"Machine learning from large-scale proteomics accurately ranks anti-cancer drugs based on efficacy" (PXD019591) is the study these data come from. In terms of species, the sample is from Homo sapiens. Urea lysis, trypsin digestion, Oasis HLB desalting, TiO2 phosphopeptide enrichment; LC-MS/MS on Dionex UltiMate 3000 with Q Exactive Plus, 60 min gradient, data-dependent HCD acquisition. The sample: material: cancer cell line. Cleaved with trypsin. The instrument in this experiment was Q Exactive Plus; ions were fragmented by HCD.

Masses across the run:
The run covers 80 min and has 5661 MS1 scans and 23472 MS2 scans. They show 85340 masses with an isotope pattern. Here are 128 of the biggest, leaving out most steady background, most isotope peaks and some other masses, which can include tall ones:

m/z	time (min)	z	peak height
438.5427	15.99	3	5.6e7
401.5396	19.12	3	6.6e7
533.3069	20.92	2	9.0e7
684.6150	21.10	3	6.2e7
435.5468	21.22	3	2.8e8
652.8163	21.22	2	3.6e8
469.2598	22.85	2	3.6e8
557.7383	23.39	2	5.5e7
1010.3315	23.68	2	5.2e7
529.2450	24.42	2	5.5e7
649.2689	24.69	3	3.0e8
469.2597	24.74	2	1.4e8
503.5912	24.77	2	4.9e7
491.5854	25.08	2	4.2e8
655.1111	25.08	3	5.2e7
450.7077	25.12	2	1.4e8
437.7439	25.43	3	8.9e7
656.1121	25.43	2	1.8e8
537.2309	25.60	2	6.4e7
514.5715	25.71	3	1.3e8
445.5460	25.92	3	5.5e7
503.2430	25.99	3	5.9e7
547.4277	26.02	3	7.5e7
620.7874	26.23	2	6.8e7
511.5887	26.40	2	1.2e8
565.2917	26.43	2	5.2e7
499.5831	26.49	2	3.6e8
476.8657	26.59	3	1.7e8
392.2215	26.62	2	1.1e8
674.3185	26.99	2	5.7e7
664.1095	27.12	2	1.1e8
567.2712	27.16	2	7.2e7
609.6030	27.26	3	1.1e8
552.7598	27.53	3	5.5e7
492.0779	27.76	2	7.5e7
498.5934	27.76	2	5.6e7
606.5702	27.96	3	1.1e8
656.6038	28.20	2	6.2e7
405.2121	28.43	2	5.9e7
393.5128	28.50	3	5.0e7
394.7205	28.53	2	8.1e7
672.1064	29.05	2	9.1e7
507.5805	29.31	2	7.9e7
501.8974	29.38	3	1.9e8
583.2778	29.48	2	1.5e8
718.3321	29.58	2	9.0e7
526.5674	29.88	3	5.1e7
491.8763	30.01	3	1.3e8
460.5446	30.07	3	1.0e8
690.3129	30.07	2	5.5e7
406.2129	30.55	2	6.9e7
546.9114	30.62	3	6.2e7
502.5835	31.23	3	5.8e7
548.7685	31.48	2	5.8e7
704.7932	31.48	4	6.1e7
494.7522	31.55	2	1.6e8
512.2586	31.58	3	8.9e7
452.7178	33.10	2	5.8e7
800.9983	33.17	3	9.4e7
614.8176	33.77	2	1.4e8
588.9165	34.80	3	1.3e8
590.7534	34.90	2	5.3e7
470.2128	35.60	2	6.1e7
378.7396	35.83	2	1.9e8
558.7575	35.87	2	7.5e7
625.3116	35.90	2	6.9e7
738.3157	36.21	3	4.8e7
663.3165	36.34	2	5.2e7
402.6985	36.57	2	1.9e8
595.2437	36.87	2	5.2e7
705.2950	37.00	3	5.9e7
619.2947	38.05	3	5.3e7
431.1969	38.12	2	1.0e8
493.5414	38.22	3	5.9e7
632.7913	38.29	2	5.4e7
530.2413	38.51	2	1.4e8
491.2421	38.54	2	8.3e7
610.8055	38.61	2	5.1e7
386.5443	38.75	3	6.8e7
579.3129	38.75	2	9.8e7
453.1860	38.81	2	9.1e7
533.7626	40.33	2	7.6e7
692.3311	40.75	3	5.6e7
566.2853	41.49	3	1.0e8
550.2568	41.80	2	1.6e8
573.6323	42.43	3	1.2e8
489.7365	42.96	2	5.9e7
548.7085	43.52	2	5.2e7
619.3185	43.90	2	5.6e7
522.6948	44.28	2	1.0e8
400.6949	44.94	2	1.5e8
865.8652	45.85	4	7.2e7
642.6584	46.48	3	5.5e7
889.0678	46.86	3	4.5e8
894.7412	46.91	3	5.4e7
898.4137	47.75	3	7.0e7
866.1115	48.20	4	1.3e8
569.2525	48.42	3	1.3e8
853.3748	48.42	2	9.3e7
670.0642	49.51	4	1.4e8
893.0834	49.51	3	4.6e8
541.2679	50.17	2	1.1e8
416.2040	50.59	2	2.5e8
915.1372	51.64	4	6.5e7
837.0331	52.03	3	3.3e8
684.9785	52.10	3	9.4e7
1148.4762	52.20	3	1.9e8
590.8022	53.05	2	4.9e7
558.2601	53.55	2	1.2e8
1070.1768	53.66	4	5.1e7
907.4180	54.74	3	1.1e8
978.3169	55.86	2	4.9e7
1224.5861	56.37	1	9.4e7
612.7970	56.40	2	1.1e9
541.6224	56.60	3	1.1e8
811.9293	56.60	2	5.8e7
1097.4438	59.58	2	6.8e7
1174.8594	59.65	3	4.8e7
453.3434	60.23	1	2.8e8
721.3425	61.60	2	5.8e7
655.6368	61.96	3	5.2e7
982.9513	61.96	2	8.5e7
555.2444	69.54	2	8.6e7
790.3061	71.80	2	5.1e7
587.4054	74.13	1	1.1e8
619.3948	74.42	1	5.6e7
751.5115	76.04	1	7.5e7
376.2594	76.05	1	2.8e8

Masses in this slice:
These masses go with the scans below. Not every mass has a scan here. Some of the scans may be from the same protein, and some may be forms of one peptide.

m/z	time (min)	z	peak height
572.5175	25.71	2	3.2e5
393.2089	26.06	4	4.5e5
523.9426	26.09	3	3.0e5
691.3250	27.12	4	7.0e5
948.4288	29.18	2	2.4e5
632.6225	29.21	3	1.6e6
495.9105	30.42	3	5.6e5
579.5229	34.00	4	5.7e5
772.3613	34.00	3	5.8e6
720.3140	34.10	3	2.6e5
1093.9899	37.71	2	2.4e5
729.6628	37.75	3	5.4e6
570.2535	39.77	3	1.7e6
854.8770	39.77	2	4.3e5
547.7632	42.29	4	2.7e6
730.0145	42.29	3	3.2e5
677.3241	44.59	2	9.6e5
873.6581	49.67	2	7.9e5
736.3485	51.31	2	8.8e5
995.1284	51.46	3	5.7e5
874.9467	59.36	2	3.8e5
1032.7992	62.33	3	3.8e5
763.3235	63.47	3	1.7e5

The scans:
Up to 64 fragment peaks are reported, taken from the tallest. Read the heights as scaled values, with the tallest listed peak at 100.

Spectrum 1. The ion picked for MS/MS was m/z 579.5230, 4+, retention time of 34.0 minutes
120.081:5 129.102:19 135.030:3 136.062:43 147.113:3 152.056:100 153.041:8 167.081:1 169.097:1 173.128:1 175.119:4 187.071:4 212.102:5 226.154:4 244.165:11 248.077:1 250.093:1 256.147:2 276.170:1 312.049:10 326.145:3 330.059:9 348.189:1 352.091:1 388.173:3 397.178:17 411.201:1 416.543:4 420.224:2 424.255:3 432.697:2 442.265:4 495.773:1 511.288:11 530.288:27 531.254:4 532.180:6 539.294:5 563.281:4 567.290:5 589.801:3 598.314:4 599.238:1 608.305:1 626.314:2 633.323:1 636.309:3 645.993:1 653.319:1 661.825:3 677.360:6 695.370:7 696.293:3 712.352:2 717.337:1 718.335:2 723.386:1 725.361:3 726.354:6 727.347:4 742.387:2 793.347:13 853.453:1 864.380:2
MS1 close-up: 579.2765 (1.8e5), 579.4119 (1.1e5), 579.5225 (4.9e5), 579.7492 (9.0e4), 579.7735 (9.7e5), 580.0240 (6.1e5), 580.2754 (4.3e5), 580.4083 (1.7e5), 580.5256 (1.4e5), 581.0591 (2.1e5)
Fragment matches: 147.113 -> y1 | 244.165 -> y2 | 442.265 -> y4 | 696.293 -> y6 | 793.347 -> y7 | 397.178 -> y7^2+ | 864.380 -> y8 | 432.697 -> y8^2+ | 276.170 -> b2 | 420.224 -> b4 | 567.290 -> b5 | 725.361 -> b7 | 853.453 -> b8 | 589.801 -> b11^2+ | 633.323 -> b12^2+ | 661.825 -> b13^2+ | 726.354 -> b14^2+ | 129.102 -> y1-H2O | 226.154 -> y2-H2O | 424.255 -> y4-H2O | 511.288 -> y5-H3PO4 | 256.147 -> y5-H3PO4^2+ | 598.314 -> y6-H3PO4 | 695.370 -> y7-H3PO4 | 348.189 -> y7-H3PO4^2+ | 388.173 -> y7-H2O^2+ | 636.309 -> b6-H2O | 653.319 -> b13-NH3^2+ | 717.337 -> b14-H2O^2+ | 539.294 -> a5 | 326.145 -> int. PNN | 352.091 -> int. PSS(+79.97) | 599.238 -> int. PNNSGE | 120.081 -> immonium F
Leading candidate: KFSGFSAKPNNSGEAPSS(+79.97)PTPK (fairly confident)

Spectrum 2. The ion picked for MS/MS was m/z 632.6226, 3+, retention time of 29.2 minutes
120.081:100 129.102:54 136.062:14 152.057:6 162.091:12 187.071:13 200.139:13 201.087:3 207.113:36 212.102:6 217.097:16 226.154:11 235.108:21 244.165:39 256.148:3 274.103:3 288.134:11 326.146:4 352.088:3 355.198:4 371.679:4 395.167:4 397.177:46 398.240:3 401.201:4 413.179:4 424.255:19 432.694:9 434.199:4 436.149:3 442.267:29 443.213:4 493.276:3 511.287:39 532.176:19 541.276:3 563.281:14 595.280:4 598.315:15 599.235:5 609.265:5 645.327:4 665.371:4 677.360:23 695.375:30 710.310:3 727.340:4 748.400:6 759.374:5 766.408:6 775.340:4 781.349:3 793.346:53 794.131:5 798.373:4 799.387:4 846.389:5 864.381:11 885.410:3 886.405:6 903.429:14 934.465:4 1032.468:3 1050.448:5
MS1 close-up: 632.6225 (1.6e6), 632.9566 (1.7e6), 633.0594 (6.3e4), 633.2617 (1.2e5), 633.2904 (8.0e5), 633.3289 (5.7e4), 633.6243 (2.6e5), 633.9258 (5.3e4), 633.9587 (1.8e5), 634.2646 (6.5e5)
Compared with scan 1, this peptide measures about 419.22 Da lighter. Shared peaks include scan 1's y2, y4, y7, y7^2+, y8 and y8^2+.
Fragment matches: 244.165 -> y2 | 442.267 -> y4 | 609.265 -> y5 | 793.346 -> y7 | 397.177 -> y7^2+ | 864.381 -> y8 | 432.694 -> y8^2+ | 1050.448 -> y10 | 235.108 -> b2 | 645.327 -> b6 | 759.374 -> b7 | 903.429 -> b9 | 1032.468 -> b10 | 129.102 -> y1-H2O | 226.154 -> y2-H2O | 424.255 -> y4-H2O | 511.287 -> y5-H3PO4 | 256.148 -> y5-H3PO4^2+ | 598.315 -> y6-H3PO4 | 695.375 -> y7-H3PO4 | 775.340 -> y7-H2O | 766.408 -> y8-H3PO4 | 846.389 -> y8-H2O | 217.097 -> b2-H2O | 288.134 -> b3-H2O | 371.679 -> b7-NH3^2+ | 885.410 -> b9-H2O | 886.405 -> b9-NH3 | 443.213 -> b9-H2O^2+ | 727.340 -> b15-H3PO4^2+ | 207.113 -> a2 | 187.071 -> int. GE | 200.139 -> int. AK | 201.087 -> int. EA | 212.102 -> int. PN | 274.103 -> int. SGE | 326.146 -> int. PNN | 352.088 -> int. PSS(+79.97) | 413.179 -> int. PNNS | 120.081 -> immonium F
Leading candidate: FSAKPNNSGEAPSS(+79.97)PTPK (fairly confident); alternatively FSAKPNNSGEAPSSPT(+79.97)PK (doubtful)
Too few site-determining ions to place the modification firmly.

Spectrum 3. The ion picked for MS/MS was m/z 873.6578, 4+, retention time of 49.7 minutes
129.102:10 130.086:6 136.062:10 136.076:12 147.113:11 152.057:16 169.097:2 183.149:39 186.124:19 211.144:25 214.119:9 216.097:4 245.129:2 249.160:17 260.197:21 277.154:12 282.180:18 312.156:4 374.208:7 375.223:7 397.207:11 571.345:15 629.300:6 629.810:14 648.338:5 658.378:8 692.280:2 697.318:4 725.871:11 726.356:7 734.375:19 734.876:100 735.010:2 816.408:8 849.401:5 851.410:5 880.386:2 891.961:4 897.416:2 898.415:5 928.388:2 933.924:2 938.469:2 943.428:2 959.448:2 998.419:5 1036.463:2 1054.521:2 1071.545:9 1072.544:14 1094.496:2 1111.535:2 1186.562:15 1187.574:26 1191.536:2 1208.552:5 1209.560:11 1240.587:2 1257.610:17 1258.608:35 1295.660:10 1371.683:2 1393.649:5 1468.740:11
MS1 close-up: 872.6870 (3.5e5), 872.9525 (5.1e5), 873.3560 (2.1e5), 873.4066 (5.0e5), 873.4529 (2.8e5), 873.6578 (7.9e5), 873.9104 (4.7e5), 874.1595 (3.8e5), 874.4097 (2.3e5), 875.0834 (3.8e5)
Fragment matches: 147.113 -> y1 | 1393.649 -> y12 | 214.119 -> b2 | 129.102 -> y1-H2O | 130.086 -> y1-NH3 | 938.469 -> y9-H3PO4 | 1295.660 -> y12-H3PO4 | 648.338 -> y12-H3PO4^2+ | 891.961 -> y17-H3PO4^2+ | 186.124 -> a2
Leading candidate: NVDSLSAPHNHPPEDPFGSVPFISHSGS(+79.97)PEKK as its M+1 isotope (tentative); alternatively NVDSLSAPHNHPPEDPFGSVPFISHS(+79.97)GSPEKK as its M+1 isotope (doubtful); alternatively NVDSLSAPHNHPPEDPFGSVPFIS(+79.97)HSGSPEKK as its M+1 isotope (doubtful)
Too few site-determining ions to place the modification firmly.

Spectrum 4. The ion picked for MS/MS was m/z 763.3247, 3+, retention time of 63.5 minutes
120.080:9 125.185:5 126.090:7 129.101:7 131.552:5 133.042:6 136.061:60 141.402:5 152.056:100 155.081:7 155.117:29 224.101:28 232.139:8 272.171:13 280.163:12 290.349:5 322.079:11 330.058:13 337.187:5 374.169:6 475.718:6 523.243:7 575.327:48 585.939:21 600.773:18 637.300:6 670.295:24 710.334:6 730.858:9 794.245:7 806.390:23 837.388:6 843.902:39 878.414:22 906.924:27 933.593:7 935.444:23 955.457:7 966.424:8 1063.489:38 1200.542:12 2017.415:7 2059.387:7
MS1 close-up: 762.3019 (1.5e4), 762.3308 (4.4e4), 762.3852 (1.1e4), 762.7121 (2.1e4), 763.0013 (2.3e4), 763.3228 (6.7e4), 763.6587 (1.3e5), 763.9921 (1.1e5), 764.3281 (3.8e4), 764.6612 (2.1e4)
Fragment matches: 232.139 -> y2 | 575.327 -> y5 | 806.390 -> y7 | 935.444 -> y8 | 1063.489 -> y9 | 1200.542 -> y10 | 600.773 -> y10^2+ | 730.858 -> y12^2+ | 843.902 -> y14^2+ | 523.243 -> y9-H2O^2+ | 878.414 -> y15-H3PO4^2+ | 906.924 -> y16-H3PO4^2+ | 955.457 -> y17-H3PO4^2+ | 280.163 -> b3-H3PO4 | 337.187 -> b4-H3PO4 | 155.081 -> int. PG | 322.079 -> int. PGS(+79.97) | 374.169 -> int. PEF | 120.080 -> immonium F | 133.042 -> immonium C(cam)
Leading candidate: S(+79.97)LPGS(+79.97)PEFLHQEAC(+57.02)PFVGR (confident)

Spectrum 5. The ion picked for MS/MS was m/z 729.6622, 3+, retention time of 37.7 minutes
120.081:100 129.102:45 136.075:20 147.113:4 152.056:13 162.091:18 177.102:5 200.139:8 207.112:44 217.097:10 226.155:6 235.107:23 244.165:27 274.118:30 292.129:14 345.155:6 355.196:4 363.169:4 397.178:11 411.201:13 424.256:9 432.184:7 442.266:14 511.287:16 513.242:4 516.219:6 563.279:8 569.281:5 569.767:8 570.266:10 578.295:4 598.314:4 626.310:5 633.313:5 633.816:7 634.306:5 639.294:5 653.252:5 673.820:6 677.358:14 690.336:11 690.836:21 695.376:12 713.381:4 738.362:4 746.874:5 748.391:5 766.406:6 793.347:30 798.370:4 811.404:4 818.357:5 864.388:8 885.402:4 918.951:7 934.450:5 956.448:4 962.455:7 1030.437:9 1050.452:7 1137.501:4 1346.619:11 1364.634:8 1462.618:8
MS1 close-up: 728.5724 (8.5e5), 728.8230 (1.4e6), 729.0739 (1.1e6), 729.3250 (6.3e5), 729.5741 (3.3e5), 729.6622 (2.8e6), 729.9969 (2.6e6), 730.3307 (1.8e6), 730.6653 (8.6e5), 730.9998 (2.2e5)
Compared with scan 1, the neutral mass is about 128.10 Da lighter. The peaks in common include that scan's y1, y2, y4, y7, y7^2+ and y8. Moved by the same mass: scan 1's b4 to 292.129 (b3 here).
Fragment matches: 147.113 -> y1 | 244.165 -> y2 | 442.266 -> y4 | 793.347 -> y7 | 397.178 -> y7^2+ | 864.388 -> y8 | 1050.452 -> y10 | 1462.618 -> y14 | 235.107 -> b2 | 292.129 -> b3 | 129.102 -> y1-H2O | 226.155 -> y2-H2O | 424.256 -> y4-H2O | 511.287 -> y5-H3PO4 | 598.314 -> y6-H3PO4 | 695.376 -> y7-H3PO4 | 766.406 -> y8-H3PO4 | 634.306 -> y13-H3PO4^2+ | 1364.634 -> y14-H3PO4 | 746.874 -> y15-H3PO4^2+ | 217.097 -> b2-H2O | 274.118 -> b3-H2O | 207.112 -> a2 | 200.139 -> int. AK | 363.169 -> int. GFSA | 120.081 -> immonium F
Leading candidate: FSGFSAKPNNSGEAPSS(+79.97)PTPK (fairly confident); alternatively FSGFSAKPNNSGEAPS(+79.97)SPTPK (doubtful)
Too few site-determining ions to place the modification firmly.

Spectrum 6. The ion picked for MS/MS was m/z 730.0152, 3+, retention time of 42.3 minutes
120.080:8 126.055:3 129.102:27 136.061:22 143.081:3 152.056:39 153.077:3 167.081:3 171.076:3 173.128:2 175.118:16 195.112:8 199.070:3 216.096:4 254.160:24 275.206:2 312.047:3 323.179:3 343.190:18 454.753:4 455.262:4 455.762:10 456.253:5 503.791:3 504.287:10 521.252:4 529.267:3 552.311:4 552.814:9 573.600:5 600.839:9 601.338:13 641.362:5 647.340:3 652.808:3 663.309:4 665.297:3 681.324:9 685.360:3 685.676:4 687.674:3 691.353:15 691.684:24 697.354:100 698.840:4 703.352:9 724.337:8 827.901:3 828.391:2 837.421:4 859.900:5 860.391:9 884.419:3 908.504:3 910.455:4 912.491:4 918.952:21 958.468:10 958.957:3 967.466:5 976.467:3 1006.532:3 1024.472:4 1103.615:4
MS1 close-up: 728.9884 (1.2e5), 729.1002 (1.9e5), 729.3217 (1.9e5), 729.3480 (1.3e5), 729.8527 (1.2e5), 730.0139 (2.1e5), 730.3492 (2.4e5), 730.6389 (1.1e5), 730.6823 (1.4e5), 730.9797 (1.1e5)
Fragment matches: 175.118 -> y1 | 529.267 -> y4 | 685.360 -> y5 | 343.190 -> y5^2+ | 521.252 -> y9^2+ | 663.309 -> y11^2+ | 827.901 -> y14^2+ | 254.160 -> b2 | 647.340 -> b5 | 1024.472 -> y9-NH3 | 918.952 -> y16-H3PO4^2+ | 967.466 -> y17-H3PO4^2+ | 323.179 -> b3-H3PO4 | 912.491 -> b8-H3PO4 | 703.352 -> b13-H3PO4^2+ | 958.468 -> b17-H3PO4^2+ | 697.354 -> parent-H3PO4^3+ | 724.337 -> parent-NH3^3+ | 120.080 -> immonium F
Leading candidate: RPS(+79.97)LLSEFHPGSDRPQER (fairly confident); alternatively RPSLLS(+79.97)EFHPGSDRPQER (doubtful)
Too few site-determining ions to place the modification firmly.

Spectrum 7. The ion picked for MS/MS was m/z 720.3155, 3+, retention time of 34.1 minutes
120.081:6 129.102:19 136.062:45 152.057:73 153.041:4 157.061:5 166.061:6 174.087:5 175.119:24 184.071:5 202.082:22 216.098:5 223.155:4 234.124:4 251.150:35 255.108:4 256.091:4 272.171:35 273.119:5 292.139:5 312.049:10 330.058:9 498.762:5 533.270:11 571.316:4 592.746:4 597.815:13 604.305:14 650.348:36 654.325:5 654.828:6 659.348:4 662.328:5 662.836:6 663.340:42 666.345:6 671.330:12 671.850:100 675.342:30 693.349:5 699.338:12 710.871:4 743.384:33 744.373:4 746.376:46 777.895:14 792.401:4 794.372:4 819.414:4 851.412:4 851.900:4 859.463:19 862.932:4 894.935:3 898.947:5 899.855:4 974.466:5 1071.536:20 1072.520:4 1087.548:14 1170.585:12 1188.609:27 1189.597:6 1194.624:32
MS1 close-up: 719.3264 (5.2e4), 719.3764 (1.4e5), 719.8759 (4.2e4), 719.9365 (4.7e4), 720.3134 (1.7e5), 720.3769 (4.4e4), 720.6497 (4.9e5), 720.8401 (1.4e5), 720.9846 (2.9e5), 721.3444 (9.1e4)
Fragment matches: 175.119 -> y1 | 533.270 -> y5 | 604.305 -> y6 | 675.342 -> y7 | 746.376 -> y8 | 859.463 -> y9 | 498.762 -> y10^2+ | 1194.624 -> y12 | 597.815 -> y12^2+ | 666.345 -> y13^2+ | 743.384 -> y15^2+ | 202.082 -> b2 | 273.119 -> b3 | 777.895 -> y16-H3PO4^2+ | 851.412 -> y17-H3PO4^2+ | 894.935 -> y18-H3PO4^2+ | 184.071 -> b2-H2O | 255.108 -> b3-H2O | 256.091 -> b3-NH3 | 174.087 -> a2 | 292.139 -> int. PGH
Leading candidate: NSASM(+15.99)S(+79.97)PGHPTHLAAAASAER (confident)

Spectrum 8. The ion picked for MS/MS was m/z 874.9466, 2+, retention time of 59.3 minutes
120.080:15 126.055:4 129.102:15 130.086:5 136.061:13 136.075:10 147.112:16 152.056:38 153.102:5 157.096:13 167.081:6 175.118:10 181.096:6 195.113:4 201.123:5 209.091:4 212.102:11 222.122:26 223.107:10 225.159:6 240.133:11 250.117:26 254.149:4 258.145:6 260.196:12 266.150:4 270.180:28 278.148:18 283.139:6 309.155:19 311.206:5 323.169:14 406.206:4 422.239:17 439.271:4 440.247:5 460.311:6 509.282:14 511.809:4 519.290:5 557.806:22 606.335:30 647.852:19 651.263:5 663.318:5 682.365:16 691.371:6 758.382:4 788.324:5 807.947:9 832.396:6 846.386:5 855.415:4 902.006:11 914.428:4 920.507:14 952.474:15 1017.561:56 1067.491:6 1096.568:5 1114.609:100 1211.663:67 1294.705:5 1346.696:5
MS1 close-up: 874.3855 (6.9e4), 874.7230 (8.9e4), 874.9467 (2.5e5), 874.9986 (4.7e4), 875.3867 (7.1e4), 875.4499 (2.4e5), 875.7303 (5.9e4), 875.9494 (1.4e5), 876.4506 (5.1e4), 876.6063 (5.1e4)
Fragment matches: 147.112 -> y1 | 260.196 -> y2 | 460.311 -> y4 | 920.507 -> y8 | 1017.561 -> y9 | 509.282 -> y9^2+ | 1114.609 -> y10 | 557.806 -> y10^2+ | 1211.663 -> y11 | 606.335 -> y11^2+ | 157.096 -> b2 | 270.180 -> b3 | 130.086 -> y1-NH3 | 1294.705 -> y12-H3PO4 | 647.852 -> y12-H3PO4^2+ | 691.371 -> y13-H3PO4^2+ | 440.247 -> b5-H3PO4 | 129.102 -> a2 | 195.113 -> int. PP | 201.123 -> int. LS | 240.133 -> int. GLS-H2O | 258.145 -> int. GLS | 266.150 -> int. PPA | 136.075 -> immonium Y
Leading candidate: VGLST(+79.97)PPPPAYESIIK (fairly confident)

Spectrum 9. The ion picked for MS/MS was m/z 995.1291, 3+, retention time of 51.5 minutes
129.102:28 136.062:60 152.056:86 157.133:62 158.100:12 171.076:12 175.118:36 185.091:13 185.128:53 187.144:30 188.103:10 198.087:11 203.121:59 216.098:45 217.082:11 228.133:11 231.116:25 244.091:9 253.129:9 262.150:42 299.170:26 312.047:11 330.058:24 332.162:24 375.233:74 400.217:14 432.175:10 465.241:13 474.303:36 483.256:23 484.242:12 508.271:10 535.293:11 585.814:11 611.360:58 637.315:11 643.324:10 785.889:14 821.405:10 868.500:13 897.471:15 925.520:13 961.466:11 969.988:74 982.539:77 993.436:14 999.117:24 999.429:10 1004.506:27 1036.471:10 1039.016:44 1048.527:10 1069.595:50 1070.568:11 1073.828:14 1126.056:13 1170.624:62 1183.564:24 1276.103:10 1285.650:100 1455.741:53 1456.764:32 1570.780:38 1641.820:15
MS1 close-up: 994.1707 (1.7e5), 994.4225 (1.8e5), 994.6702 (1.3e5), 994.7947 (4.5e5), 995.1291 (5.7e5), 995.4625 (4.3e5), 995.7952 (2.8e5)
Fragment matches: 175.118 -> y1 | 262.150 -> y2 | 375.233 -> y3 | 474.303 -> y4 | 611.360 -> y5 | 868.500 -> y8 | 925.520 -> y9 | 982.539 -> y10 | 535.293 -> y11^2+ | 1170.624 -> y12 | 585.814 -> y12^2+ | 1285.650 -> y13 | 643.324 -> y13^2+ | 1455.741 -> y15 | 1570.780 -> y16 | 785.889 -> y16^2+ | 1641.820 -> y17 | 821.405 -> y17^2+ | 969.988 -> y20^2+ | 185.128 -> b2 | 299.170 -> b3 | 400.217 -> b4 | 961.466 -> y20-NH3^2+ | 1004.506 -> y21-H3PO4^2+ | 483.256 -> b5-H2O | 484.242 -> b5-NH3 | 157.133 -> a2 | 185.091 -> int. PS | 188.103 -> int. NT-CO | 198.087 -> int. NT-H2O | 216.098 -> int. NT | 217.082 -> int. TD | 228.133 -> int. LN | 244.091 -> int. ADG
Leading candidate: ALNTTDSSSS(+79.97)PSLADGIDTSGGGSIHVISR as its M+1 isotope (fairly confident)

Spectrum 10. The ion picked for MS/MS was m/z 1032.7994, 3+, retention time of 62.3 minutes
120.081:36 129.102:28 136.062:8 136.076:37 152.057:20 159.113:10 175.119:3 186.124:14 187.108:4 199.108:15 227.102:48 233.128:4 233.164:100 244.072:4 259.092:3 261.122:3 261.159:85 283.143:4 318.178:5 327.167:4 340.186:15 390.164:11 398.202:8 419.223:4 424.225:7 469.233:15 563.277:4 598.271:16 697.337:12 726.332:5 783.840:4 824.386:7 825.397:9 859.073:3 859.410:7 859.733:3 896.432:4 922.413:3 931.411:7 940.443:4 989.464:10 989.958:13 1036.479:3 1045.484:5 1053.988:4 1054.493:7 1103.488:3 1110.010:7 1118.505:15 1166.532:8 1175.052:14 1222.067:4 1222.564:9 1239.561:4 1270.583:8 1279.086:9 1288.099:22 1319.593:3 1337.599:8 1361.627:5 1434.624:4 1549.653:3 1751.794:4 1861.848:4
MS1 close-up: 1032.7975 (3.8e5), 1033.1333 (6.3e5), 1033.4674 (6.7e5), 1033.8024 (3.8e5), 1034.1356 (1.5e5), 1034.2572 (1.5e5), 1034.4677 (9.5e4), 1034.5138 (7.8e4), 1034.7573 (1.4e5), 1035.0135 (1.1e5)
Fragment matches: 318.178 -> y3 | 419.223 -> y4 | 563.277 -> y6 | 824.386 -> y9 | 1434.624 -> y14 | 1549.653 -> y15 | 261.159 -> b2 | 424.225 -> b3 | 726.332 -> y15-H3PO4^2+ | 783.840 -> y16-H3PO4^2+ | 989.464 -> y20-H3PO4^2+ | 1053.988 -> y21-H3PO4^2+ | 1118.505 -> y22-H3PO4^2+ | 1175.052 -> y23-H3PO4^2+ | 1239.561 -> y24-H3PO4^2+ | 1288.099 -> y25-H3PO4^2+ | 233.164 -> a2 | 186.124 -> int. GK | 199.108 -> int. PE-CO | 227.102 -> int. PE | 233.128 -> int. YP-CO | 259.092 -> int. EE | 261.122 -> int. YP | 340.186 -> int. PEI | 390.164 -> int. YPE | 469.233 -> int. PEIE | 598.271 -> int. PEIEE | 697.337 -> int. PEIEEV | 120.081 -> immonium F | 136.076 -> immonium Y | 989.958 -> y20-H3PO4^2+ isotope | 1054.493 -> y21-H3PO4^2+ isotope
Leading candidate: IFYPEIEEVQALDDTERGS(+79.97)GGFGSTGKN (leaning); alternatively IFYPEIEEVQALDDT(+79.97)ERGSGGFGSTGKN (doubtful)
Too few site-determining ions to place the modification firmly.

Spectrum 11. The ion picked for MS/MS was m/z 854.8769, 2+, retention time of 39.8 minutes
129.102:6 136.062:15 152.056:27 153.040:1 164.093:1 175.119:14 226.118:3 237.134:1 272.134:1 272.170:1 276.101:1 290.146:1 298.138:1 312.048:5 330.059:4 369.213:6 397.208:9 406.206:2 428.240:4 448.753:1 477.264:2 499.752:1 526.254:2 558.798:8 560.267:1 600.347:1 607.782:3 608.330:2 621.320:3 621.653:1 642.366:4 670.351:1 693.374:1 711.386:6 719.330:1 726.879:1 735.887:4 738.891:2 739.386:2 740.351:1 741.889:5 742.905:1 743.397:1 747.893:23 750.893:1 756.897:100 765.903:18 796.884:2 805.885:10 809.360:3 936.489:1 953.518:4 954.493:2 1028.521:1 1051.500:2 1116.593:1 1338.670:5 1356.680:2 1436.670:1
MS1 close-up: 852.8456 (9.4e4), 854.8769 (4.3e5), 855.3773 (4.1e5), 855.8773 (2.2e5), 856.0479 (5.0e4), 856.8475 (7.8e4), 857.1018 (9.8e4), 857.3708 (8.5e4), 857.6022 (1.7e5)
Fragment matches: 175.119 -> y1 | 290.146 -> y2 | 740.351 -> y5 | 298.138 -> b3 | 397.208 -> b4 | 560.267 -> b5 | 272.134 -> y2-H2O | 428.240 -> y3-H2O | 642.366 -> y5-H3PO4 | 809.360 -> y6-H3PO4 | 1051.500 -> y9-H3PO4 | 526.254 -> y9-H3PO4^2+ | 607.782 -> y10-H3PO4^2+ | 1436.670 -> b13-H3PO4 | 369.213 -> a4 | 805.885 -> parent-H3PO4^2+
Leading candidate: (-17.03)-QSVVYGGKS(+79.97)T(+79.97)IRDR (confident)

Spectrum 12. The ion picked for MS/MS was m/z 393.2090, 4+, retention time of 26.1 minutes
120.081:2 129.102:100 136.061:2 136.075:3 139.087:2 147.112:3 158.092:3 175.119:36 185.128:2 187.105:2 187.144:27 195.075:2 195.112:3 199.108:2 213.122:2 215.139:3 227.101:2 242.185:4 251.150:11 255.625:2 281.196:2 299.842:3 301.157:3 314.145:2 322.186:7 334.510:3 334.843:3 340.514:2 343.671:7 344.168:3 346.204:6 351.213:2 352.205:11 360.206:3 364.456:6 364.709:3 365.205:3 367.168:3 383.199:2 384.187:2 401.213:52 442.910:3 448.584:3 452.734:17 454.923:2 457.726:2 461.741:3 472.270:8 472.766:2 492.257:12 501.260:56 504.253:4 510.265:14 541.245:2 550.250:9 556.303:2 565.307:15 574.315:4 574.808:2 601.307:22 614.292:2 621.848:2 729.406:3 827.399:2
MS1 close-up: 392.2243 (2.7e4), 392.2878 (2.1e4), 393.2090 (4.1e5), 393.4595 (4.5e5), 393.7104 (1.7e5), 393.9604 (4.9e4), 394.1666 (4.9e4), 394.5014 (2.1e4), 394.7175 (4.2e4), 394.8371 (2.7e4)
Fragment matches: 175.119 -> y1 | 401.213 -> y3 | 550.250 -> y8^2+ | 367.168 -> y8^3+ | 614.292 -> y9^2+ | 158.092 -> y1-NH3 | 383.199 -> y3-H2O | 384.187 -> y3-NH3 | 452.734 -> y7-H3PO4^2+ | 501.260 -> y8-H3PO4^2+ | 541.245 -> y8-H2O^2+ | 565.307 -> y9-H3PO4^2+ | 621.848 -> y10-H3PO4^2+ | 213.122 -> b2-NH3 | 136.075 -> immonium Y
Leading candidate: KTLKPTYRT(+79.97)PER (fairly confident); alternatively KTLKPT(+79.97)YRTPER (doubtful)
Too few site-determining ions to place the modification firmly.

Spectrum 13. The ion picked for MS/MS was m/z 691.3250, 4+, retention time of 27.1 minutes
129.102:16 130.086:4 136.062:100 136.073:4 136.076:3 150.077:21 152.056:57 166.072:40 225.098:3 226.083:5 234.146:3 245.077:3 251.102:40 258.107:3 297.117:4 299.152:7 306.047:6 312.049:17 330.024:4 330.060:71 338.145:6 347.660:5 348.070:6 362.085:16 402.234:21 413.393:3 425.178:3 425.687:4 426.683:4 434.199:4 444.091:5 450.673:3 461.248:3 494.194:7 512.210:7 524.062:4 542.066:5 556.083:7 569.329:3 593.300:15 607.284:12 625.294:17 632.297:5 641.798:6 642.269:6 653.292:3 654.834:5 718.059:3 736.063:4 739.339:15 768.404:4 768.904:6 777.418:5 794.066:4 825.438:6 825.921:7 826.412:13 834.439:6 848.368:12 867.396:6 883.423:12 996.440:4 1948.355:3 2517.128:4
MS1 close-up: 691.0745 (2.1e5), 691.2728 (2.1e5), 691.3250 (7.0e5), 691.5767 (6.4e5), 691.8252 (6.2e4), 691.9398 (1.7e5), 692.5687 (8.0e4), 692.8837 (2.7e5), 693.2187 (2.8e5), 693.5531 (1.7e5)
Fragment matches: 234.146 -> y2 | 402.234 -> y4 | 826.412 -> y16^2+ | 883.423 -> y17^2+ | 632.297 -> y18^3+ | 338.145 -> b3 | 425.178 -> b4 | 512.210 -> b5 | 625.294 -> b6 | 739.339 -> b7 | 867.396 -> b8 | 434.199 -> b8^2+ | 996.440 -> b9 | 129.102 -> y1-H2O | 130.086 -> y1-NH3 | 777.418 -> y16-H3PO4^2+ | 834.439 -> y17-H3PO4^2+ | 494.194 -> b5-H2O | 607.284 -> b6-H2O | 425.687 -> b8-NH3^2+
Leading candidate: AEHSSINQENGT(+79.97)ANPIKN(+0.98)GKTSPASK as its M+1 isotope (leaning); alternatively AEHSSINQENGT(+79.97)AN(+0.98)PIKNGKTSPASK as its M+1 isotope (doubtful)

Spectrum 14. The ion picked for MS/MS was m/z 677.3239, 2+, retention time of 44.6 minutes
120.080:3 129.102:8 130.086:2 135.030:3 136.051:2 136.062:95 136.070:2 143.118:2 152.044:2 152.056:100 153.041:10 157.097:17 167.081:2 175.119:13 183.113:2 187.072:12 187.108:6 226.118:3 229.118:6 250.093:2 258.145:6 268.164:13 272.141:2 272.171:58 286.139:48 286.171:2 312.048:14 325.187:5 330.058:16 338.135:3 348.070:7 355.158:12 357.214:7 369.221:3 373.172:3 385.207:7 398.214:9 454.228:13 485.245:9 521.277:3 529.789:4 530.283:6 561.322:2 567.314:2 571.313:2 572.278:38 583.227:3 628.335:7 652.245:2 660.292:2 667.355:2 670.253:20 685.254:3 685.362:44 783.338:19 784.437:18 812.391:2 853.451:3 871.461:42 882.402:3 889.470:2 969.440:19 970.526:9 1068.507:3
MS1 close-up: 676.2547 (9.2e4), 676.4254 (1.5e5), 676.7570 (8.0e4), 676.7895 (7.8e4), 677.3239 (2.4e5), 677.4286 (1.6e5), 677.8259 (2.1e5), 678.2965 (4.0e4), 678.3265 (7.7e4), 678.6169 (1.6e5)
Fragment matches: 175.119 -> y1 | 272.171 -> y2 | 583.227 -> y5 | 670.253 -> y6 | 783.338 -> y7 | 882.402 -> y8 | 969.440 -> y9 | 1068.507 -> y10 | 157.097 -> b2 | 286.139 -> b3 | 385.207 -> b4 | 571.313 -> b6 | 398.214 -> y4-H3PO4 | 485.245 -> y5-H3PO4 | 572.278 -> y6-H3PO4 | 652.245 -> y6-H2O | 685.362 -> y7-H3PO4 | 784.437 -> y8-H3PO4 | 871.461 -> y9-H3PO4 | 970.526 -> y10-H3PO4 | 454.228 -> b5-H2O | 129.102 -> a2 | 258.145 -> a3 | 357.214 -> a4 | 628.335 -> parent-H3PO4^2+ | 187.072 -> int. GE | 187.108 -> int. VS | 229.118 -> int. EV | 373.172 -> int. GEVS
Leading candidate: VGEVSVLSSGS(+79.97)PR (confident)

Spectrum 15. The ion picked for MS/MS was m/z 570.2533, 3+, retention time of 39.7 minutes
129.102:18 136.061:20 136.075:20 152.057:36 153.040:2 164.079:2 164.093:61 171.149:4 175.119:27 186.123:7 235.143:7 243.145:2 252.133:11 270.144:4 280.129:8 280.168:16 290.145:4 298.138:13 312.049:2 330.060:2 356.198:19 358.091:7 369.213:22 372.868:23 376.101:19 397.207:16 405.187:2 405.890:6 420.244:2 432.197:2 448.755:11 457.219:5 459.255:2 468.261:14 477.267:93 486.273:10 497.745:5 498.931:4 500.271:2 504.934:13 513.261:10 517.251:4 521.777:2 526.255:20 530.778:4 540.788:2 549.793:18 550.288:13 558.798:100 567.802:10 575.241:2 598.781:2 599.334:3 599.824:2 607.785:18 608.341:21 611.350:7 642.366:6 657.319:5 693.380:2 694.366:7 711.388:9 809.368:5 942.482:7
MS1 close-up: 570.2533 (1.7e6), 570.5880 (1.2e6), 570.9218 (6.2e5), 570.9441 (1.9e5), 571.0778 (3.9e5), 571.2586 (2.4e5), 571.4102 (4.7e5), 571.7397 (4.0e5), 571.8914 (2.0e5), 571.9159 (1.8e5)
The same neutral mass as scan 11, in a different charge state and at about the same time. Recurring here: that scan's b3, b4, y1 and y2.
Fragment matches: 175.119 -> y1 | 290.145 -> y2 | 280.168 -> y4^2+ | 575.241 -> y9^2+ | 298.138 -> b3 | 397.207 -> b4 | 642.366 -> y5-H3PO4 | 809.368 -> y6-H3PO4 | 405.187 -> y6-H3PO4^2+ | 497.745 -> y8-H3PO4^2+ | 526.255 -> y9-H3PO4^2+ | 607.785 -> y10-H3PO4^2+ | 657.319 -> y11-H3PO4^2+ | 280.129 -> b3-H2O | 270.144 -> a3 | 369.213 -> a4 | 243.145 -> int. GGK | 136.075 -> immonium Y
Leading candidate: (-17.03)-QSVVYGGKS(+79.97)T(+79.97)IRDR (confident)

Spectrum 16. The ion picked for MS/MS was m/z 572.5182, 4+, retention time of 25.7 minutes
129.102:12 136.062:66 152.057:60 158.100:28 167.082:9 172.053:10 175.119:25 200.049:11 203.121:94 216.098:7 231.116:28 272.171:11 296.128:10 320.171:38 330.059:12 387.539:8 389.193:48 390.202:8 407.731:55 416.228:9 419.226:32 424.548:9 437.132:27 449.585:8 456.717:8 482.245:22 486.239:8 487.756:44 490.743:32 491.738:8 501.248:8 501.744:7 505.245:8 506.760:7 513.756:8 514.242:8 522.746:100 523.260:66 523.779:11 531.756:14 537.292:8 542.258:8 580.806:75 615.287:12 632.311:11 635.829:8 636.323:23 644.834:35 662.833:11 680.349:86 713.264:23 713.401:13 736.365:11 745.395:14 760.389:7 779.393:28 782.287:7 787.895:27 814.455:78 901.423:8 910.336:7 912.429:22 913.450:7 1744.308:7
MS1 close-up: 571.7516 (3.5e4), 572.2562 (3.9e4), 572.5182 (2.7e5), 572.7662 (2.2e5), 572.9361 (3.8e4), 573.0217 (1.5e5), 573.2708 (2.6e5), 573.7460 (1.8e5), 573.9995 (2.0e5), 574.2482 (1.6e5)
Fragment matches: 175.119 -> y1 | 416.228 -> y4 | 419.226 -> y7^2+ | 487.756 -> y8^2+ | 537.292 -> y9^2+ | 580.806 -> y10^2+ | 387.539 -> y10^3+ | 644.834 -> y11^2+ | 680.349 -> y12^2+ | 787.895 -> y14^2+ | 320.171 -> b2 | 713.264 -> b5 | 635.829 -> y11-H2O^2+ | 636.323 -> y11-NH3^2+ | 389.193 -> b3-H3PO4 | 615.287 -> b5-H3PO4 | 782.287 -> b6-H2O | 910.336 -> b7-H2O | 901.423 -> b8-H3PO4
Leading candidate: RYS(+79.97)PESQAQSVHHQRPGSR (confident)

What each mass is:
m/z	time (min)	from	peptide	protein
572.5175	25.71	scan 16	RYS(+79.97)PESQAQSVHHQRPGSR	NCOR1
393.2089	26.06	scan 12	KTLKPTYRT(+79.97)PER (site uncertain)	BMP2K (or a close relative)
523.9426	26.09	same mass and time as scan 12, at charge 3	KTLKPTYRT(+79.97)PER (site uncertain)	BMP2K (or a close relative)
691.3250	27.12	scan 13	AEHSSINQENGT(+79.97)ANPIKN(+0.98)GKTSPASK as its M+1 isotope (uncertain)	BMP2K
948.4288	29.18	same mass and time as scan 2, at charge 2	FSAKPNNSGEAPSS(+79.97)PTPK (site uncertain)	LIG3
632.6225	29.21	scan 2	FSAKPNNSGEAPSS(+79.97)PTPK (site uncertain)	LIG3
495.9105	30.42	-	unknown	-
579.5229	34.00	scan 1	KFSGFSAKPNNSGEAPSS(+79.97)PTPK	LIG3
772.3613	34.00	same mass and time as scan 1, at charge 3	KFSGFSAKPNNSGEAPSS(+79.97)PTPK	LIG3
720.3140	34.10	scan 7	NSASM(+15.99)S(+79.97)PGHPTHLAAAASAER	NCOR1
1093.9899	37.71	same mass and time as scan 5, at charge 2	FSGFSAKPNNSGEAPSS(+79.97)PTPK (site uncertain)	LIG3
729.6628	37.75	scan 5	FSGFSAKPNNSGEAPSS(+79.97)PTPK (site uncertain)	LIG3
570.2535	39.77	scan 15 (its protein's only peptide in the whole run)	(-17.03)-QSVVYGGKS(+79.97)T(+79.97)IRDR	PRPF31 (rests on one peptide)
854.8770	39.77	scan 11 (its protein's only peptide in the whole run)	(-17.03)-QSVVYGGKS(+79.97)T(+79.97)IRDR	PRPF31 (rests on one peptide)
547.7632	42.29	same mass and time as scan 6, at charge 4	RPS(+79.97)LLSEFHPGSDRPQER (site uncertain)	NCOR1
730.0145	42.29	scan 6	RPS(+79.97)LLSEFHPGSDRPQER (site uncertain)	NCOR1
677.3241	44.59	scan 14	VGEVSVLSSGS(+79.97)PR	KMT2D
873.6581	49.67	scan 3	NVDSLSAPHNHPPEDPFGSVPFISHSGS(+79.97)PEKK as its M+1 isotope (only a guess)	BMP2K, if the peptide is right
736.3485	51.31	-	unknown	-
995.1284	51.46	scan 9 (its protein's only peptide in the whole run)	ALNTTDSSSS(+79.97)PSLADGIDTSGGGSIHVISR as its M+1 isotope	NR2C2 (rests on one peptide)
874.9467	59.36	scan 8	VGLST(+79.97)PPPPAYESIIK	MYCT1
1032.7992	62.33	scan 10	IFYPEIEEVQALDDTERGS(+79.97)GGFGSTGKN (site uncertain)	DUT (or a close relative)
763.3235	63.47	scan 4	S(+79.97)LPGS(+79.97)PEFLHQEAC(+57.02)PFVGR	TESK2

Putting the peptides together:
- Scans 1, 2 and 5: 3 peptides of DNA ligase 3 (LIG3, P49916). These scans cover residues 225-246 of its 1009 residues.
- Scans 6, 7 and 16: 3 peptides of Nuclear receptor corepressor 1 (NCOR1, O75376). These scans cover residues 68-85, 1694-1714 and 2100-2118 of its 2440 residues.
- Scans 12 and 13: 2 peptides of BMP-2-inducible protein kinase (BMP2K, Q9NSY1). These scans cover residues 694-719 and 1006-1017 of its 1161 residues. 1 of the peptides could also come from a close relative. Scan 3 may belong here too.